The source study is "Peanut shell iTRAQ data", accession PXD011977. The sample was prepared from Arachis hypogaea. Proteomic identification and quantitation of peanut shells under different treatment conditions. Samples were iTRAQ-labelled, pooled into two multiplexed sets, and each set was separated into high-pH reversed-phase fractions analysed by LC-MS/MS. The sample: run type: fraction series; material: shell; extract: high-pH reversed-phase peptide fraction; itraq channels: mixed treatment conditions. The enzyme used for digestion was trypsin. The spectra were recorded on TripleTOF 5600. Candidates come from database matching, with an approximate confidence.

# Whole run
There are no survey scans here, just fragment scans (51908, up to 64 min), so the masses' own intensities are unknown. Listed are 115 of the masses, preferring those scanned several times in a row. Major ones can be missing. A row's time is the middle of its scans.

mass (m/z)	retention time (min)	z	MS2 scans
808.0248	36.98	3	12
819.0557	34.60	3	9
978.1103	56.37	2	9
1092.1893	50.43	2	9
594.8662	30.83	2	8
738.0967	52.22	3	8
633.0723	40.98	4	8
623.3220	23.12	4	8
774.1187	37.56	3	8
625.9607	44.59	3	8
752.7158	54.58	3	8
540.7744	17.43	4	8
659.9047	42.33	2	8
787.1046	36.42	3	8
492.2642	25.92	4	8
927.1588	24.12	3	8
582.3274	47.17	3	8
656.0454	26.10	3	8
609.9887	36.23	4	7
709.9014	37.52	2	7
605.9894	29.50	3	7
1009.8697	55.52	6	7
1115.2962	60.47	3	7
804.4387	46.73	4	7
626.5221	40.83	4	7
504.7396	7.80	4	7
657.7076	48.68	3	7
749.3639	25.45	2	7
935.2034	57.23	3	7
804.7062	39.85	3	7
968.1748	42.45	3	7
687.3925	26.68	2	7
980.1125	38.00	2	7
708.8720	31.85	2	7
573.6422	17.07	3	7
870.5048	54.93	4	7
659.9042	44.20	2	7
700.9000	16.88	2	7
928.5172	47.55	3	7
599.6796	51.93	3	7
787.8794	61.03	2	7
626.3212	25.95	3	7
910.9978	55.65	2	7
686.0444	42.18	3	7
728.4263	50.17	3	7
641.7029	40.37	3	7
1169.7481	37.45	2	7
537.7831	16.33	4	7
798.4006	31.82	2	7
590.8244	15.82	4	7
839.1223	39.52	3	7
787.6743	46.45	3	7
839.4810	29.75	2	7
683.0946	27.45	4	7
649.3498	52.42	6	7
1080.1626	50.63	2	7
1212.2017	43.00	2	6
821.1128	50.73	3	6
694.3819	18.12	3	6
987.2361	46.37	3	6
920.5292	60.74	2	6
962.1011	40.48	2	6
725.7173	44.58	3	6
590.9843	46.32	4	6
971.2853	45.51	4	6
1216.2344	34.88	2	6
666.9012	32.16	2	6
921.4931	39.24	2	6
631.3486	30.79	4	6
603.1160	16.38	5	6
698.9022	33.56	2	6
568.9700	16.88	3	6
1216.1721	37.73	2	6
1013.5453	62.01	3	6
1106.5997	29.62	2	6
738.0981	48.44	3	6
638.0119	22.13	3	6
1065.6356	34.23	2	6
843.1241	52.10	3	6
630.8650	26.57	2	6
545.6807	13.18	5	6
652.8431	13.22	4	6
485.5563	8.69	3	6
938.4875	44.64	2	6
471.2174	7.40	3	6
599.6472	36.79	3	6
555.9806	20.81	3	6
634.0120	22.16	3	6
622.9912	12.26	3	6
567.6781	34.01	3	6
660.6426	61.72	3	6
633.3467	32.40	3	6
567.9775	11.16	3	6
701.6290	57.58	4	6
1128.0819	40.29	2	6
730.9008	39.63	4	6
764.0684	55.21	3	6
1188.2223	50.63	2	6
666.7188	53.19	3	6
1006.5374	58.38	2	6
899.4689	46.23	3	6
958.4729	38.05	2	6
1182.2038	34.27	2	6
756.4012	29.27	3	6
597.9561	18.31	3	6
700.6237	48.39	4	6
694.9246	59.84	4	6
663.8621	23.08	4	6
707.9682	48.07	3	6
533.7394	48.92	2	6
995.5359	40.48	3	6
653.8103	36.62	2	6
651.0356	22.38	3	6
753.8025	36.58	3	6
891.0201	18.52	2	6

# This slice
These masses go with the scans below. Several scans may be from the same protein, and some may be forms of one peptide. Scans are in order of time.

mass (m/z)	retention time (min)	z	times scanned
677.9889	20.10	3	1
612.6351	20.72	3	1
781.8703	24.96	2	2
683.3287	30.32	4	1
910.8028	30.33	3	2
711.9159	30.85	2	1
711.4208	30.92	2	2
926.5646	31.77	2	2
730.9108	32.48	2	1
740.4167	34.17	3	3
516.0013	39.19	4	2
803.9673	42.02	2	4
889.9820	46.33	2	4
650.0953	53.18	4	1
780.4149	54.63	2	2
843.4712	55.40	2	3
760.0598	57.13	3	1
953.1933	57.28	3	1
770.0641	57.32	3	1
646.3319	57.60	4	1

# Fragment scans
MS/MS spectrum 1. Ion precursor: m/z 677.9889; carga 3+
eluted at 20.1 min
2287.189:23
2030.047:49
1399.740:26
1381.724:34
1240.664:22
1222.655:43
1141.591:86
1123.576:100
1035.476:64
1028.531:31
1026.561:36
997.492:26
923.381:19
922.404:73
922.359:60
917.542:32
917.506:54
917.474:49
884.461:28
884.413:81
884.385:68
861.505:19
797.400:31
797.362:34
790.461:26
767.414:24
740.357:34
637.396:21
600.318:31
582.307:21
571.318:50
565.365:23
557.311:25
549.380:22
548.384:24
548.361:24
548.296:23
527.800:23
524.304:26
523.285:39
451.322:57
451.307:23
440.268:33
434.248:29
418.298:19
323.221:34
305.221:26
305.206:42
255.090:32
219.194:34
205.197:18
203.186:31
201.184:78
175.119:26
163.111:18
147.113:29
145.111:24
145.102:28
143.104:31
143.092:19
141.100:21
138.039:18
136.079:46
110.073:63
Peak identities:
y1 175.119
y6 740.357
y8 884.413
y9 997.492
b6 1035.476
Assignment: (itraq8)-EEDEDLISGSEYVSR - 0.90
Protein: U3 small nucleolar RNA-associated protein 18 homolog (Ahy_A07g033345, A0A445C8Z0)

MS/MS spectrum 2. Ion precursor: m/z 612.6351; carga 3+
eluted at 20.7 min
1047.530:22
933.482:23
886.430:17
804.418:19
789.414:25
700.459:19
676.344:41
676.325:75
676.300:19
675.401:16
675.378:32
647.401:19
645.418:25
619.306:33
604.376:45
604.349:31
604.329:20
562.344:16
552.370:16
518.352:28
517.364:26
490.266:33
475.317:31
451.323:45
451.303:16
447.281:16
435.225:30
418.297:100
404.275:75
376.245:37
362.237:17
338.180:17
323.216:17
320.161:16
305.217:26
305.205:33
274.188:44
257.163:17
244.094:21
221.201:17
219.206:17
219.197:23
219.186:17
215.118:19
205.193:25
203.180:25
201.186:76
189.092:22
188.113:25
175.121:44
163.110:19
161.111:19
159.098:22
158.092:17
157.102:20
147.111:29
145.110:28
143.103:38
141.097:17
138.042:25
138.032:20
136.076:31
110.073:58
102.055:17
Peak identities:
Imm-E 102.055
y1-NH3 158.092
y1 175.121
y2-NH3 257.163
y2 274.188
b1 418.297
y4 490.266
y5 619.306
a4 647.401
b4 675.401
y6 676.325
y7 789.414
y8-NH3 886.430
b6 933.482
b7 1047.530
Assignment: (itraq8)-IADAEENLGESEVR - 0.99
Protein: 26S proteasome regulatory subunit RPN7 (Ahy_B01g054157, A0A445ATF2)

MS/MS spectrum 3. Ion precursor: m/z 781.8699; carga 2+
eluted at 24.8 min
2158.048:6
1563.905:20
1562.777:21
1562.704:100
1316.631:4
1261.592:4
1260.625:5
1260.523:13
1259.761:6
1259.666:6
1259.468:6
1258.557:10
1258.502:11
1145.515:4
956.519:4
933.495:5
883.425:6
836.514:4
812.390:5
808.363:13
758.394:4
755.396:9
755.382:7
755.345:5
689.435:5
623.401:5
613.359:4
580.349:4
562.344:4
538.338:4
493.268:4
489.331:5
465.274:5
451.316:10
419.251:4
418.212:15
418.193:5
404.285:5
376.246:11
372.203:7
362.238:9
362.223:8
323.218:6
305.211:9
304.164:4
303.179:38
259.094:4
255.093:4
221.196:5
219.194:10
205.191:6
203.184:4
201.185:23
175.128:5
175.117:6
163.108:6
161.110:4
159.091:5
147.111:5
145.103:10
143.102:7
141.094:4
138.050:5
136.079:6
Peak identities:
y1 175.117
y3 303.179
cleaved tag 305.211
b1 362.238
y4 418.212
a2 465.274
b2 493.268
b4 755.382
y8 808.363
b5 812.390
b6 883.425
b8 1145.515
Assignment: (itraq8)-GMFDGAFDN(deam)AGR - 0.98
Protein: Coatomer subunit alpha (Ahy_B09g098600, A0A444XRQ3)

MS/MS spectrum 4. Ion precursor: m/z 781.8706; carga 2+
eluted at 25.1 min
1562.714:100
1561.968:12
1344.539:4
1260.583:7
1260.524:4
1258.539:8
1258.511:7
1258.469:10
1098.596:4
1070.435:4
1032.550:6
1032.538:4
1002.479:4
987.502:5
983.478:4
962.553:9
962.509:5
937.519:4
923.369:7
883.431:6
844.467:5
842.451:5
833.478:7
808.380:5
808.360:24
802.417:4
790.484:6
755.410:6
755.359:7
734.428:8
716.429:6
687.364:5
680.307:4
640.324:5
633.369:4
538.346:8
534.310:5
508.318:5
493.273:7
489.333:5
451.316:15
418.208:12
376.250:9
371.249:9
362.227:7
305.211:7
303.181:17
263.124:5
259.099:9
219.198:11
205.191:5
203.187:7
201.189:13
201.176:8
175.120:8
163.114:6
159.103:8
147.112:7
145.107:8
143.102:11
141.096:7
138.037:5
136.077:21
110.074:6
The same precursor as scan 3 and at about the same time. The peaks in common include scan 3's b2, b6, y1, y3, y4 and y8.
Peak identities:
y1 175.120
y3 303.181
cleaved tag 305.211
b1 362.227
y4 418.208
b2 493.273
y6 680.307
b4 755.359
y8 808.360
b6 883.431
y9 923.369
y10 1070.435
p 1562.714
Assignment: (itraq8)-GMFDGAFDN(deam)AGR - 0.99
Protein: Coatomer subunit alpha (Ahy_B09g098600, A0A444XRQ3)

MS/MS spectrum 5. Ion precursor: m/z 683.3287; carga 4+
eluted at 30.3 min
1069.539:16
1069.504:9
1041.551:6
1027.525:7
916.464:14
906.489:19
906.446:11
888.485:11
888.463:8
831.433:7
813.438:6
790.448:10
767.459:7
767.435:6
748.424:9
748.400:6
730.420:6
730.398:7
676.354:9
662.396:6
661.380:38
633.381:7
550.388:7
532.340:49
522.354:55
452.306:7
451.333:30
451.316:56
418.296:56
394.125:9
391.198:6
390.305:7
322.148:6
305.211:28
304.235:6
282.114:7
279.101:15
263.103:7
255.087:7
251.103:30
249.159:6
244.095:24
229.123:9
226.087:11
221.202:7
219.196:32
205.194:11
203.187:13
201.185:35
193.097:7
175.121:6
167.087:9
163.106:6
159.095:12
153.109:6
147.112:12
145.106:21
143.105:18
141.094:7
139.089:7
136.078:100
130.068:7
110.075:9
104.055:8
Peak identities:
Imm-M 104.055
Imm-Y 136.078
cleaved tag 305.211
a1 390.305
internal DYD 394.125
b1 418.296
y1 451.316
y2 522.354
b2 532.340
a3 633.381
b3 661.380
b4-H2O 730.398
b4 748.424
y4 767.435
b6-H2O 888.463
b6 906.489
y6 1027.525
a7 1041.551
b7 1069.539
Assignment: (itraq8)-LNESTGYIDYDQMENMAK(itraq8) - 0.99
Protein: Serine hydroxymethyltransferase (Ahy_A03g011220, A0A445DQ57)

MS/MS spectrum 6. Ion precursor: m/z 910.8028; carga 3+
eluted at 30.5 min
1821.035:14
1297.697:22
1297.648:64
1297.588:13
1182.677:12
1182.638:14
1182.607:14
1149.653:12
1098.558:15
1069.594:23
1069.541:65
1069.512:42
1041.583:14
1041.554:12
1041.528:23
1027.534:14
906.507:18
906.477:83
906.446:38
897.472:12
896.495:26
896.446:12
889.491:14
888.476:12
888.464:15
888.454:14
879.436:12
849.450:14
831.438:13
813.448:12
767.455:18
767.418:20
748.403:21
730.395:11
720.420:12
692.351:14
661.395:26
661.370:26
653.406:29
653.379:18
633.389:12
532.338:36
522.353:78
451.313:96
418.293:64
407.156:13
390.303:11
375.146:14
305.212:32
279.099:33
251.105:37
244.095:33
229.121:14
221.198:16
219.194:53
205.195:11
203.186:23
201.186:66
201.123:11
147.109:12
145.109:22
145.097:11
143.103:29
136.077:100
Same neutral mass as scan 5, at another charge and at about the same time. The peaks in common include scan 5's b1, b2, b3, b6, b7, y1, y2 and y6.
Peak identities:
Imm-Y 136.077
cleaved tag 305.212
internal ESTG 375.146
a1 390.303
internal YDQ 407.156
b1 418.293
y1 451.313
y2 522.353
b2 532.338
a3 633.389
y3 653.406
b3 661.370
b4-H2O 730.395
b4 748.403
b5-H2O 831.438
b5 849.450
y5-NH3 879.436
b6-H2O 888.476
y5 896.495
b6 906.477
y6 1027.534
b7 1069.541
b8 1182.638
b9 1297.648
Assignment: (itraq8)-LNESTGYIDYDQMENMAK(itraq8) - 0.99
Protein: Serine hydroxymethyltransferase (Ahy_A03g011220, A0A445DQ57)

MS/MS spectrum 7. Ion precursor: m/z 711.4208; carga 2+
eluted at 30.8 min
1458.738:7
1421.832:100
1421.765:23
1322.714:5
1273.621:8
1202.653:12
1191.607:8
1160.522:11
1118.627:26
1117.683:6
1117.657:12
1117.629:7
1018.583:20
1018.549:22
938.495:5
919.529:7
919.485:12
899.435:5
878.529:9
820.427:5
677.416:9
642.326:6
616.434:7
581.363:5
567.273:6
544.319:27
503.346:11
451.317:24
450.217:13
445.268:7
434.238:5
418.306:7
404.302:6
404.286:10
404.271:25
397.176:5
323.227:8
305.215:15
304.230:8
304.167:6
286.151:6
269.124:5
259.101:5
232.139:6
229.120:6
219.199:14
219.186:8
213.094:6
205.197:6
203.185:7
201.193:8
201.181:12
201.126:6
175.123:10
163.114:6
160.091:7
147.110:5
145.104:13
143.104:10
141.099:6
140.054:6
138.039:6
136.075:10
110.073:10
Peak identities:
y2-NH3 286.151
cleaved tag 305.215
b1 404.286
b2 503.346
y4 544.319
b3 616.434
y5-NH3 642.326
b5 878.529
y7 919.485
y8 1018.583
Assignment: (itraq8)-VVIFDLQQR - 0.98
Protein: Coatomer subunit alpha (Ahy_B09g098600, A0A444XRQ3)

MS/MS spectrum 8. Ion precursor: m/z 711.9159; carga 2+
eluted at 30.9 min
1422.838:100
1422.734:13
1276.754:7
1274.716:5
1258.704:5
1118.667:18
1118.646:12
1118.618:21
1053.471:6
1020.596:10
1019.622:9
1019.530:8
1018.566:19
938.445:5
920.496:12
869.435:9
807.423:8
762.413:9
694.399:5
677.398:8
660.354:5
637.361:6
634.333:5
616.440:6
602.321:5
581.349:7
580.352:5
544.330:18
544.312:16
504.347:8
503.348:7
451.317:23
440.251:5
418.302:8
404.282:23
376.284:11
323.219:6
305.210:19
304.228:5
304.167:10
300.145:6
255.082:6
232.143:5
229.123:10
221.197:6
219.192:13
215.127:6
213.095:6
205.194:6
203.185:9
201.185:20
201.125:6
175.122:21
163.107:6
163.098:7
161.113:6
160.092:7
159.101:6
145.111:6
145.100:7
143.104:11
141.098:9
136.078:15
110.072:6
Peak identities:
y1 175.122
y2 304.167
a1 376.284
b1 404.282
b2 503.348
b3 616.440
y6 807.423
y7 920.496
p 1422.838
Assignment: (itraq8)-VVIFDLQQ(deam)R - 0.30; (itraq8)-VVIFDLQQR with an M+1 precursor - 0.20
The 1 Da shift has two readings: isotope or deamidation.
Protein: Coatomer subunit alpha (Ahy_B09g098600, A0A444XRQ3), if the peptide is right

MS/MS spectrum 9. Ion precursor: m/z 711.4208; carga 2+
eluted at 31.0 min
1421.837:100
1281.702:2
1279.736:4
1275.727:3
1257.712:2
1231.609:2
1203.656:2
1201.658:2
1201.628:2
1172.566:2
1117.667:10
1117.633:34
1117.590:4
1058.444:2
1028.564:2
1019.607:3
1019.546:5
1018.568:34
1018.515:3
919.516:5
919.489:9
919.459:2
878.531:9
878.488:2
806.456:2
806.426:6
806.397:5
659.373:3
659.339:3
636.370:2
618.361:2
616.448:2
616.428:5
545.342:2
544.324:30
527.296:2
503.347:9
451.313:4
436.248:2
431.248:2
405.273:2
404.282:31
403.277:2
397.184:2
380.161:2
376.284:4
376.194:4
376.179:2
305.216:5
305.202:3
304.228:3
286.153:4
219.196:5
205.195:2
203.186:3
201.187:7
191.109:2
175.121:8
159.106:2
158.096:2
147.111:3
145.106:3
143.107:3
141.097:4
Same precursor as scan 7 and at about the same time. The peaks in common include that scan's b1, b2, b3, b5, y4, y7 and y8.
Peak identities:
y1 175.121
y2-NH3 286.153
cleaved tag 305.216
a1 376.284
b1 404.282
b2 503.347
y4-NH3 527.296
y4 544.324
b3 616.428
y5 659.339
y6 806.426
b5 878.531
y7 919.489
y8 1018.568
p 1421.837
Assignment: (itraq8)-VVIFDLQQR - 0.99
Protein: Coatomer subunit alpha (Ahy_B09g098600, A0A444XRQ3)

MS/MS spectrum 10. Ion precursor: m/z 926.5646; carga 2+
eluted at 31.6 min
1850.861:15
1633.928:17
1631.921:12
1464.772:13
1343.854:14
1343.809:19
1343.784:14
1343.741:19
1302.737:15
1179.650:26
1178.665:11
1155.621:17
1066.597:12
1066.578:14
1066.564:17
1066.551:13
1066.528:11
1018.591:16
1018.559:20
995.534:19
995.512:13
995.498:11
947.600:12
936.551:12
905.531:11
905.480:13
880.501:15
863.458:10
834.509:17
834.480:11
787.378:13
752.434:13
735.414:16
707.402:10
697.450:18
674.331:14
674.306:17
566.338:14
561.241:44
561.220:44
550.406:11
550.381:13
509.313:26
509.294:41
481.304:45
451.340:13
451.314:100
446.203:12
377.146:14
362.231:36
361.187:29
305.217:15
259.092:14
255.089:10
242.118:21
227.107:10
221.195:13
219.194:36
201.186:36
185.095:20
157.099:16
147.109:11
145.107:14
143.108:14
Peak identities:
b1 362.231
y1 451.314
a2 481.304
b2 509.294
y2 550.381
y3 697.450
b5 834.480
y4 834.509
b6 905.480
y5 947.600
b7 1018.591
b8 1155.621
b9 1302.737
y9 1343.809
Assignment: (itraq8)-GFPEVALHFVK(itraq8) - 0.99
Protein: Coatomer subunit alpha (Ahy_B09g098600, A0A444XRQ3)

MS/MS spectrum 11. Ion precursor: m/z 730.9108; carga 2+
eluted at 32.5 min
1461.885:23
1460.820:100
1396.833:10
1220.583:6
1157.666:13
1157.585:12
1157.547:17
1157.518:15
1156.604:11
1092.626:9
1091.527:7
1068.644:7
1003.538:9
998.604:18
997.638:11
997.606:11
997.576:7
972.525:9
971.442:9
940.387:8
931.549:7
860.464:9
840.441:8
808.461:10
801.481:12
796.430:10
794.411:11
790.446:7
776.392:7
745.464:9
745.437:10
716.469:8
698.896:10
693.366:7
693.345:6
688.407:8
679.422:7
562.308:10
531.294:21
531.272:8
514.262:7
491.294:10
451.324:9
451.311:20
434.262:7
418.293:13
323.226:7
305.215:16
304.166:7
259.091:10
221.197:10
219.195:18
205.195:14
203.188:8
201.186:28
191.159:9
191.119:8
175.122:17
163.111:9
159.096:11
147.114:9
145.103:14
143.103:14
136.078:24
Peak identities:
y1 175.122
a2 191.119
y2 304.166
y6 688.407
y7 801.481
b9 860.464
y9 997.606
y10 1068.644
b12 1157.666
p 1460.820
Assignment: AFSSAPVISLAIER - 0.80
Protein: Coatomer subunit alpha (Ahy_B09g098600, A0A444XRQ3), if the peptide is right

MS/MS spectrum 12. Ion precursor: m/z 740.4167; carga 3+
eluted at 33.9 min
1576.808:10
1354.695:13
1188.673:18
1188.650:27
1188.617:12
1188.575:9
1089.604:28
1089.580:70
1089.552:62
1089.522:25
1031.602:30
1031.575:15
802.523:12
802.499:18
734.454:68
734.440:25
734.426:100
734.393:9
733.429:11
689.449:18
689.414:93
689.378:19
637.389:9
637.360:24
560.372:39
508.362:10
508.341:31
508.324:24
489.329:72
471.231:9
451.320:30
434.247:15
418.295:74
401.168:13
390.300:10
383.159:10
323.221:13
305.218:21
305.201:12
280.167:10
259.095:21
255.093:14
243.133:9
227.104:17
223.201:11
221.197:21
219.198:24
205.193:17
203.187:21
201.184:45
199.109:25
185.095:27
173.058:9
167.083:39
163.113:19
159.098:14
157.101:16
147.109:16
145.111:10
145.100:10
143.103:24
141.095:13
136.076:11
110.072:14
Peak identities:
internal GD 173.058
internal PE-CO 199.109
internal PE 227.104
internal EL 243.133
a1 390.300
internal LGDD 401.168
b1 418.295
y1 451.320
b2 489.329
y2 508.341
b3 560.372
y3 637.389
b4 689.414
p-H2O^3+ 734.426
y4 734.440
b5 802.499
y7 1031.602
b8 1089.580
b9 1188.650
b11-H2O 1354.695
Assignment: (itraq8)-LAAELGDDVPSLPEGK(itraq8) - 0.99
Protein: Coatomer subunit alpha (Ahy_B09g098600, A0A444XRQ3)

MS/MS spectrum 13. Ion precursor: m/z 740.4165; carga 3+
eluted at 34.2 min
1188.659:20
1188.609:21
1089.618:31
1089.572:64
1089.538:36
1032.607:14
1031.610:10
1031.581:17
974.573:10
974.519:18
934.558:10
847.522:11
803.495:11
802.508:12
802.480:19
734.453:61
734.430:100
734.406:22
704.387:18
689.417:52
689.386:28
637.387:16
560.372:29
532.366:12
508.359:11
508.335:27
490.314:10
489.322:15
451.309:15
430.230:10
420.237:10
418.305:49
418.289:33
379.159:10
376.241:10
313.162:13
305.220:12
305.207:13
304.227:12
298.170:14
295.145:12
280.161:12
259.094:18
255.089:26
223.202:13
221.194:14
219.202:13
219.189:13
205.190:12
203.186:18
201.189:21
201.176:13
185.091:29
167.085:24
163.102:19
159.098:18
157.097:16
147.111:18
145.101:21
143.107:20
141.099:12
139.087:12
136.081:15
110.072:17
The same precursor as scan 12 and at about the same time. Recurring here: that scan's b5, b8, b9, y1, y2, y3, y4 and y7.
Peak identities:
b1 418.289
y1 451.309
y2 508.335
a3 532.366
b3 560.372
y3 637.387
b4 689.417
p-H2O^3+ 734.406
y4 734.430
b5 802.508
y5 847.522
y6 934.558
y7 1031.610
b8 1089.572
b9 1188.659
Assignment: (itraq8)-LAAELGDDVPSLPEGK(itraq8) - 0.99
Protein: Coatomer subunit alpha (Ahy_B09g098600, A0A444XRQ3)

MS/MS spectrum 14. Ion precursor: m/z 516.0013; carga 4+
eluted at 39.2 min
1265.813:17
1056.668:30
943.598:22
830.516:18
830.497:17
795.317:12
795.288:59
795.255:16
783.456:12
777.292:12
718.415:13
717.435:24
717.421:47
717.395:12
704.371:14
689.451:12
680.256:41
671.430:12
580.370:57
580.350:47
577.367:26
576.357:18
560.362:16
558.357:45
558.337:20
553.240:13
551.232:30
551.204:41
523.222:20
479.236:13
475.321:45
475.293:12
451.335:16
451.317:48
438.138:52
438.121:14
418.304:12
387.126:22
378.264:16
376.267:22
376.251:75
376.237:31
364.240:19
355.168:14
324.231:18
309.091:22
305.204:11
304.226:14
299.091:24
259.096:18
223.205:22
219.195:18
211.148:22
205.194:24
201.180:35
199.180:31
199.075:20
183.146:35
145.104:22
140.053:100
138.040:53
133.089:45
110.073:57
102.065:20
Peak identities:
b1 376.251
y1 451.317
b2 475.321
y2 580.370
b5 718.415
Assignment: (itraq8)-AVGGEGEPWM(ox)M(ox)EK(itraq8) - 0.45
Protein: Stress induced protein (Ahy_A01g001321, A0A445EMR8), if the peptide is right

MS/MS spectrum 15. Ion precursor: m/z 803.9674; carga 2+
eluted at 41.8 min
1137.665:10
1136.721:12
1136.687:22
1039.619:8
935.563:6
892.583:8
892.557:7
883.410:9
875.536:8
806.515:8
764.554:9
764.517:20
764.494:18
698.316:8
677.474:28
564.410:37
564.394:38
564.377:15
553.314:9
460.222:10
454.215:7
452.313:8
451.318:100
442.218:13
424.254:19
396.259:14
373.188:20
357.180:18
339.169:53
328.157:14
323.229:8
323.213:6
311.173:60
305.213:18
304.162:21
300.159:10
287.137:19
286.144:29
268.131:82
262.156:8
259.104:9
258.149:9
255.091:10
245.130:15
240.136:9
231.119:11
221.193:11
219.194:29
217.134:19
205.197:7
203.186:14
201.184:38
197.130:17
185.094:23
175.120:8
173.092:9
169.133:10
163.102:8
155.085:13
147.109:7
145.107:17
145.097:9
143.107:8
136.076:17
Peak identities:
b2 185.094
a3 258.149
b3-H2O 268.131
b3 286.144
internal TAN 287.137
cleaved tag 305.213
b4-H2O 339.169
b4 357.180
internal PFQ 373.188
y1 451.318
internal PFQS 460.222
y2 564.410
y3 677.474
b7-NH3 698.316
y4 764.517
y5-NH3 875.536
y5 892.583
y7 1136.687
Assignment: (ac)-AATANPFQSILK(itraq8) - 0.99
Protein: Aconitate hydratase (Ahy_Scaffold1g107159, A0A444WUR2)

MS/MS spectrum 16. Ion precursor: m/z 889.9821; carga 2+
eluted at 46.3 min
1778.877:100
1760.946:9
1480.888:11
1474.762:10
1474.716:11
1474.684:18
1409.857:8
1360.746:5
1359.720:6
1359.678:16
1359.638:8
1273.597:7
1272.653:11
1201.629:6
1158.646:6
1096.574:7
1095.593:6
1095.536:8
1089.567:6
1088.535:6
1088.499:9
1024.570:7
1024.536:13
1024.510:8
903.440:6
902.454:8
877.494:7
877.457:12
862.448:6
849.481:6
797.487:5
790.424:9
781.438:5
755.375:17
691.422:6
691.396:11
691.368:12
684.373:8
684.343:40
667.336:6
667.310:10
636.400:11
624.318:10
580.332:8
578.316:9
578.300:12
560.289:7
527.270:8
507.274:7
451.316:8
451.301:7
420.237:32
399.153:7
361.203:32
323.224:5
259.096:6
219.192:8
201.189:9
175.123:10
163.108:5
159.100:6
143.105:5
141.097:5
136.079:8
Peak identities:
y2 361.203
b1 420.237
b2 507.274
b3-H2O 560.289
b3 578.316
y5-NH3 667.310
y5 684.343
b4 691.396
y6 755.375
a5 849.481
b5 877.457
y7 902.454
b6 1024.536
y8 1088.535
b7 1095.593
y9 1201.629
y10 1272.653
y11 1359.678
Assignment: (itraq8)-DSALWFAPPEWR - 0.99
Protein: glucan endo-1,3-beta-D-glucosidase (Ahy_A10g047303, A0A445B277)

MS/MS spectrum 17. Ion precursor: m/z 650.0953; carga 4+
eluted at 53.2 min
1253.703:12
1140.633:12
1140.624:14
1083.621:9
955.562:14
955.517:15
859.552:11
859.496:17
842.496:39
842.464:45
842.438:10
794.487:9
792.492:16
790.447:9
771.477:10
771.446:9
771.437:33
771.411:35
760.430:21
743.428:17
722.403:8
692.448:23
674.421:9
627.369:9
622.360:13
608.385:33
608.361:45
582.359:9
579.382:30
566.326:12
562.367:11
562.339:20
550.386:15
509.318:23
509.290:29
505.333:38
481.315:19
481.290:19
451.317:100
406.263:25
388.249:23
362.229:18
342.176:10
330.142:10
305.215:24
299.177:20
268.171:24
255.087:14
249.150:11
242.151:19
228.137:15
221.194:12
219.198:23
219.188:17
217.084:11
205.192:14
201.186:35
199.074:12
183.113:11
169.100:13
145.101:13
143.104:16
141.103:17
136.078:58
Peak identities:
Imm-Y 136.078
b1 362.229
y1 451.317
y6-H2O^2+ 481.290
a2 481.315
y2-NH3 562.339
y2 579.382
b3 608.361
y3 692.448
b4 771.437
b5 842.464
b6 955.562
b7 1083.621
b8 1140.633
b9 1253.703
Assignment: (itraq8)-GFVYALQGIYDSESALQK(itraq8) - 0.99
Protein: glucan endo-1,3-beta-D-glucosidase (Ahy_A10g047303, A0A445B277)

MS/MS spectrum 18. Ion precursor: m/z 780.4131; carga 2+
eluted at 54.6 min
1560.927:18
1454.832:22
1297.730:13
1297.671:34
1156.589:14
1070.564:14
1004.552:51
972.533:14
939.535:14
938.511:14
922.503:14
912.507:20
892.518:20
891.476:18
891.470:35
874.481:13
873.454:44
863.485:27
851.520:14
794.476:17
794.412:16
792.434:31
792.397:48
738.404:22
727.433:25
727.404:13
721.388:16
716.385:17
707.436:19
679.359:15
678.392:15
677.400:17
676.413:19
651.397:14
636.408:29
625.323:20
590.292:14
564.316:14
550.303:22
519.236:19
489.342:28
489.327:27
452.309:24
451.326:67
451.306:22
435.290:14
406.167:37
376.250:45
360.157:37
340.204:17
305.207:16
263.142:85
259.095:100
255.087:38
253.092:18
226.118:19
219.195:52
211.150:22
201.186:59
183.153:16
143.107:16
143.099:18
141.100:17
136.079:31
Peak identities:
y2 263.142
y3-H2O 360.157
b1 376.250
b2 489.327
b3 636.408
b4 707.436
b5 794.476
b7 938.511
b10 1297.671
Assignment: (itraq8)-AIFASGSPFDPF - 0.99
Protein: Malic enzyme (Ahy_A05g023259, A0A445D2W2)

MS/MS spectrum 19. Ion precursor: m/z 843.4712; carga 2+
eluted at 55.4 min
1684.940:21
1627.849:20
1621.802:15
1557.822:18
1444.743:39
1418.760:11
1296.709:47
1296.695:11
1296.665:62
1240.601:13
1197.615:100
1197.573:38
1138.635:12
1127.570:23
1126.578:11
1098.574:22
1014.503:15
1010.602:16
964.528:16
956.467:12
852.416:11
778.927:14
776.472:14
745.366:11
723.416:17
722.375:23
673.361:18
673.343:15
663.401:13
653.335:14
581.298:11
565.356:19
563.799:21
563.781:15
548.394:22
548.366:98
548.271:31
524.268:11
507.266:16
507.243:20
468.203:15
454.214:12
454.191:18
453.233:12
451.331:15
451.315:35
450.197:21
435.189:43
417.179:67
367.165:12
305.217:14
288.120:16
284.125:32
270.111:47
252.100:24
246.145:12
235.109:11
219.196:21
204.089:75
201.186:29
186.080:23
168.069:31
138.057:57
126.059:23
Peak identities:
b3-H2O 270.111
b3 288.120
b4-H2O 417.179
b4 435.189
y1 451.315
b5 548.271
y2 548.366
y3 663.401
b7-H2O 745.366
y4 776.472
y6 1010.602
y7 1138.635
Assignment: (ac)-ASSFIQSFIDPK(itraq8) - 0.99
Protein: Complex III subunit VII (Ahy_B06g085527, A0A444YUV0)

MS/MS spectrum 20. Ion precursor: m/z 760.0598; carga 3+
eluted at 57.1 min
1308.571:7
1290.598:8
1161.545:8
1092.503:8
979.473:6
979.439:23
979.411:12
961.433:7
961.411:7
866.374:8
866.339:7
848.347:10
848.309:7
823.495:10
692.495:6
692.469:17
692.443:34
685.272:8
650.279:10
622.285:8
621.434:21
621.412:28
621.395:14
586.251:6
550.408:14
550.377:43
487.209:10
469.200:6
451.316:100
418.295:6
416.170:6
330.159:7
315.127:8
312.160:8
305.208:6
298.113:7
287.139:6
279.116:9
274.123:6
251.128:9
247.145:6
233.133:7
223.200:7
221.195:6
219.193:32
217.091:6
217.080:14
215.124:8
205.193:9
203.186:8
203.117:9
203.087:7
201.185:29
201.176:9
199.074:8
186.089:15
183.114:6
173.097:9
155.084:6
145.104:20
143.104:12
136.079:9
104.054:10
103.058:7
Peak identities:
Imm-M 104.054
Imm-Y 136.079
b2-H2O 155.084
internal SE 217.080
internal FM 279.116
internal GQE 315.127
y1 451.316
b5-H2O 469.200
b5 487.209
y2 550.377
y3 621.434
b6 650.279
y4 692.469
y5 823.495
b8-H2O 848.347
b8 866.339
b9-H2O 961.433
b9 979.439
b10 1092.503
b11-H2O 1161.545
b12-H2O 1290.598
b12 1308.571
Assignment: ATGQEYSELLSEFMAAVK(itraq8) - 0.99
Protein: Malic enzyme (Ahy_A05g023259, A0A445D2W2)

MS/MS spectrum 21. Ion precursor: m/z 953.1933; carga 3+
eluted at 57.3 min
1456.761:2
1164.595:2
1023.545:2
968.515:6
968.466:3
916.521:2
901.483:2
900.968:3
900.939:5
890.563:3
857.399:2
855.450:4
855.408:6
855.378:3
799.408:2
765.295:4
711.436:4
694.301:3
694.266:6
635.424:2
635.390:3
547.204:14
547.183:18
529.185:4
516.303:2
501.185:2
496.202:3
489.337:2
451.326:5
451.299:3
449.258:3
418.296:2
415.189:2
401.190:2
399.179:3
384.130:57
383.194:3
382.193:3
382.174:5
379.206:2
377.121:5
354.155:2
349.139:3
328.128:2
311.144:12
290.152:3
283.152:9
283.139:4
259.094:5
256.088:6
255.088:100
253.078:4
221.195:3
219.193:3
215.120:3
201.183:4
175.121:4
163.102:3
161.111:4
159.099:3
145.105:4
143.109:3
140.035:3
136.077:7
Peak identities: no ion series assigned
Assignment: no peptide assigned

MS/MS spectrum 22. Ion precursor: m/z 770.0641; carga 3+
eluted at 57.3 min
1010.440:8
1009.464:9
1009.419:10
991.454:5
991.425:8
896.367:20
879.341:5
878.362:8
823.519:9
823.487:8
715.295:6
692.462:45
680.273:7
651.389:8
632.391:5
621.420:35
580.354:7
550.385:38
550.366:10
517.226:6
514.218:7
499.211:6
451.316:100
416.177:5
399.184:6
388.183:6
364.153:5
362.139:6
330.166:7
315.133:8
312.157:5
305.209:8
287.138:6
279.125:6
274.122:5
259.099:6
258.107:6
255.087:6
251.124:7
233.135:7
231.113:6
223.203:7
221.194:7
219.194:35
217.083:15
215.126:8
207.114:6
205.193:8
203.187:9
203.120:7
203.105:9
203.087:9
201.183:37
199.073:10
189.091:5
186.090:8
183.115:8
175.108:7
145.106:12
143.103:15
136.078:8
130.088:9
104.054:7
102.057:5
Peak identities:
Imm-M 104.054
Imm-Y 136.078
a2 175.108
internal SE-H2O 199.073
b2 203.105
internal SE 217.083
internal QE 258.107
internal MAA 274.122
internal SEL-H2O 312.157
internal SEL 330.166
internal SEF 364.153
b4 388.183
internal TGQE 416.177
y1 451.316
b5-H2O 499.211
b5 517.226
y2 550.385
y3 621.420
y4 692.462
y5 823.487
b8-H2O 878.362
b8-NH3 879.341
b8 896.367
b9-H2O 991.425
b9 1009.464
Assignment: TTGQEYSELLSEFMAAVK(itraq8) - 0.99
Protein: a variant or close relative of Malic enzyme (Ahy_A05g023259, A0A445D2W2)

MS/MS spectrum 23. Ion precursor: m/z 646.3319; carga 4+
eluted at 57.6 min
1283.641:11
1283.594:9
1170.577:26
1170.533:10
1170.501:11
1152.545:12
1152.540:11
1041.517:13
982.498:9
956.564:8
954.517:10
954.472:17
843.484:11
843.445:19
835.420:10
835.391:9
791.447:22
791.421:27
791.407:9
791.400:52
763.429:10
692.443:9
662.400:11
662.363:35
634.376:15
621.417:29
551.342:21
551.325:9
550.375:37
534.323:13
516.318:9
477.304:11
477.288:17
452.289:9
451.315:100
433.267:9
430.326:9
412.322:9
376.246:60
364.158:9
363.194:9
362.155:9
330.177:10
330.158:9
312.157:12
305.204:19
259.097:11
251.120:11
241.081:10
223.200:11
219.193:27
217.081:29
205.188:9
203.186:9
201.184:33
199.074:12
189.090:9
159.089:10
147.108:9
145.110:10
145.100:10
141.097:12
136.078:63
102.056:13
Peak identities:
Imm-E 102.056
Imm-Y 136.078
b1 376.246
y1 451.315
b2 477.304
b3-H2O 516.318
b3 534.323
y3 621.417
a5 763.429
b5 791.421
b6 954.472
b7 1041.517
b8-H2O 1152.545
b8 1170.577
b9 1283.641
Assignment: (itraq8)-ATGQEYSELLSEFMAAVK(itraq8) - 0.99
Protein: Malic enzyme (Ahy_A05g023259, A0A445D2W2)

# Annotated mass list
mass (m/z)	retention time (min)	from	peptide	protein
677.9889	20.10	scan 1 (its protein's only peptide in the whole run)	(itraq8)-EEDEDLISGSEYVSR	U3 small nucleolar RNA-associated protein 18 homolog (A0A445C8Z0) (rests on one peptide)
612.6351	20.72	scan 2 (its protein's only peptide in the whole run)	(itraq8)-IADAEENLGESEVR	26S proteasome regulatory subunit RPN7 (A0A445ATF2) (rests on one peptide)
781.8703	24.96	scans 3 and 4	(itraq8)-GMFDGAFDN(deam)AGR	Coatomer subunit alpha (A0A444XRQ3)
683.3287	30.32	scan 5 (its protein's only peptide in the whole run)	(itraq8)-LNESTGYIDYDQMENMAK(itraq8)	Serine hydroxymethyltransferase (A0A445DQ57) (rests on one peptide)
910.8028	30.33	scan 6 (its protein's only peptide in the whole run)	(itraq8)-LNESTGYIDYDQMENMAK(itraq8)	Serine hydroxymethyltransferase (A0A445DQ57) (rests on one peptide)
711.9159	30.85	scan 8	(itraq8)-VVIFDLQQ(deam)R (only a guess)	Coatomer subunit alpha (A0A444XRQ3), if the peptide is right
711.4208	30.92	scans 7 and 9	(itraq8)-VVIFDLQQR	Coatomer subunit alpha (A0A444XRQ3)
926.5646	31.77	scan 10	(itraq8)-GFPEVALHFVK(itraq8)	Coatomer subunit alpha (A0A444XRQ3)
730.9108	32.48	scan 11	AFSSAPVISLAIER (uncertain)	Coatomer subunit alpha (A0A444XRQ3), if the peptide is right
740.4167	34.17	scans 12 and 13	(itraq8)-LAAELGDDVPSLPEGK(itraq8)	Coatomer subunit alpha (A0A444XRQ3)
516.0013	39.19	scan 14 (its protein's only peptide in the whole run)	(itraq8)-AVGGEGEPWM(ox)M(ox)EK(itraq8) (only a guess)	Stress induced protein (A0A445EMR8), if the peptide is right (rests on one peptide)
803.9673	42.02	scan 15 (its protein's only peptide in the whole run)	(ac)-AATANPFQSILK(itraq8)	Aconitate hydratase (A0A444WUR2) (rests on one peptide)
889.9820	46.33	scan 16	(itraq8)-DSALWFAPPEWR	glucan endo-1,3-beta-D-glucosidase (A0A445B277)
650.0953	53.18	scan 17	(itraq8)-GFVYALQGIYDSESALQK(itraq8)	glucan endo-1,3-beta-D-glucosidase (A0A445B277)
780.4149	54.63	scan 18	(itraq8)-AIFASGSPFDPF	Malic enzyme (A0A445D2W2)
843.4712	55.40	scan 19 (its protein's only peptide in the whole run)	(ac)-ASSFIQSFIDPK(itraq8)	Complex III subunit VII (A0A444YUV0) (rests on one peptide)
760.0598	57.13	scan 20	ATGQEYSELLSEFMAAVK(itraq8)	Malic enzyme (A0A445D2W2)
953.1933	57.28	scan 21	unknown	-
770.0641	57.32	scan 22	TTGQEYSELLSEFMAAVK(itraq8)	a variant or close relative of Malic enzyme (A0A445D2W2)
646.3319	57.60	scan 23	(itraq8)-ATGQEYSELLSEFMAAVK(itraq8)	Malic enzyme (A0A445D2W2)

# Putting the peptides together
- Scans 3, 4, 7, 9, 10, 12 and 13: 4 peptides of Coatomer subunit alpha (Ahy_B09g098600, A0A444XRQ3). These scans cover residues 466-474, 627-637, 768-783 and 808-819 of its 1210 residues. Scans 8 and 11 may belong here too.
- Scans 16 and 17: 2 peptides of glucan endo-1,3-beta-D-glucosidase (Ahy_A10g047303, A0A445B277). These scans cover residues 615-626 and 673-690 of its 1481 residues.
- Scans 18, 20, 22 and 23: 3 peptides of Malic enzyme (Ahy_A05g023259, A0A445D2W2) or of its close relatives.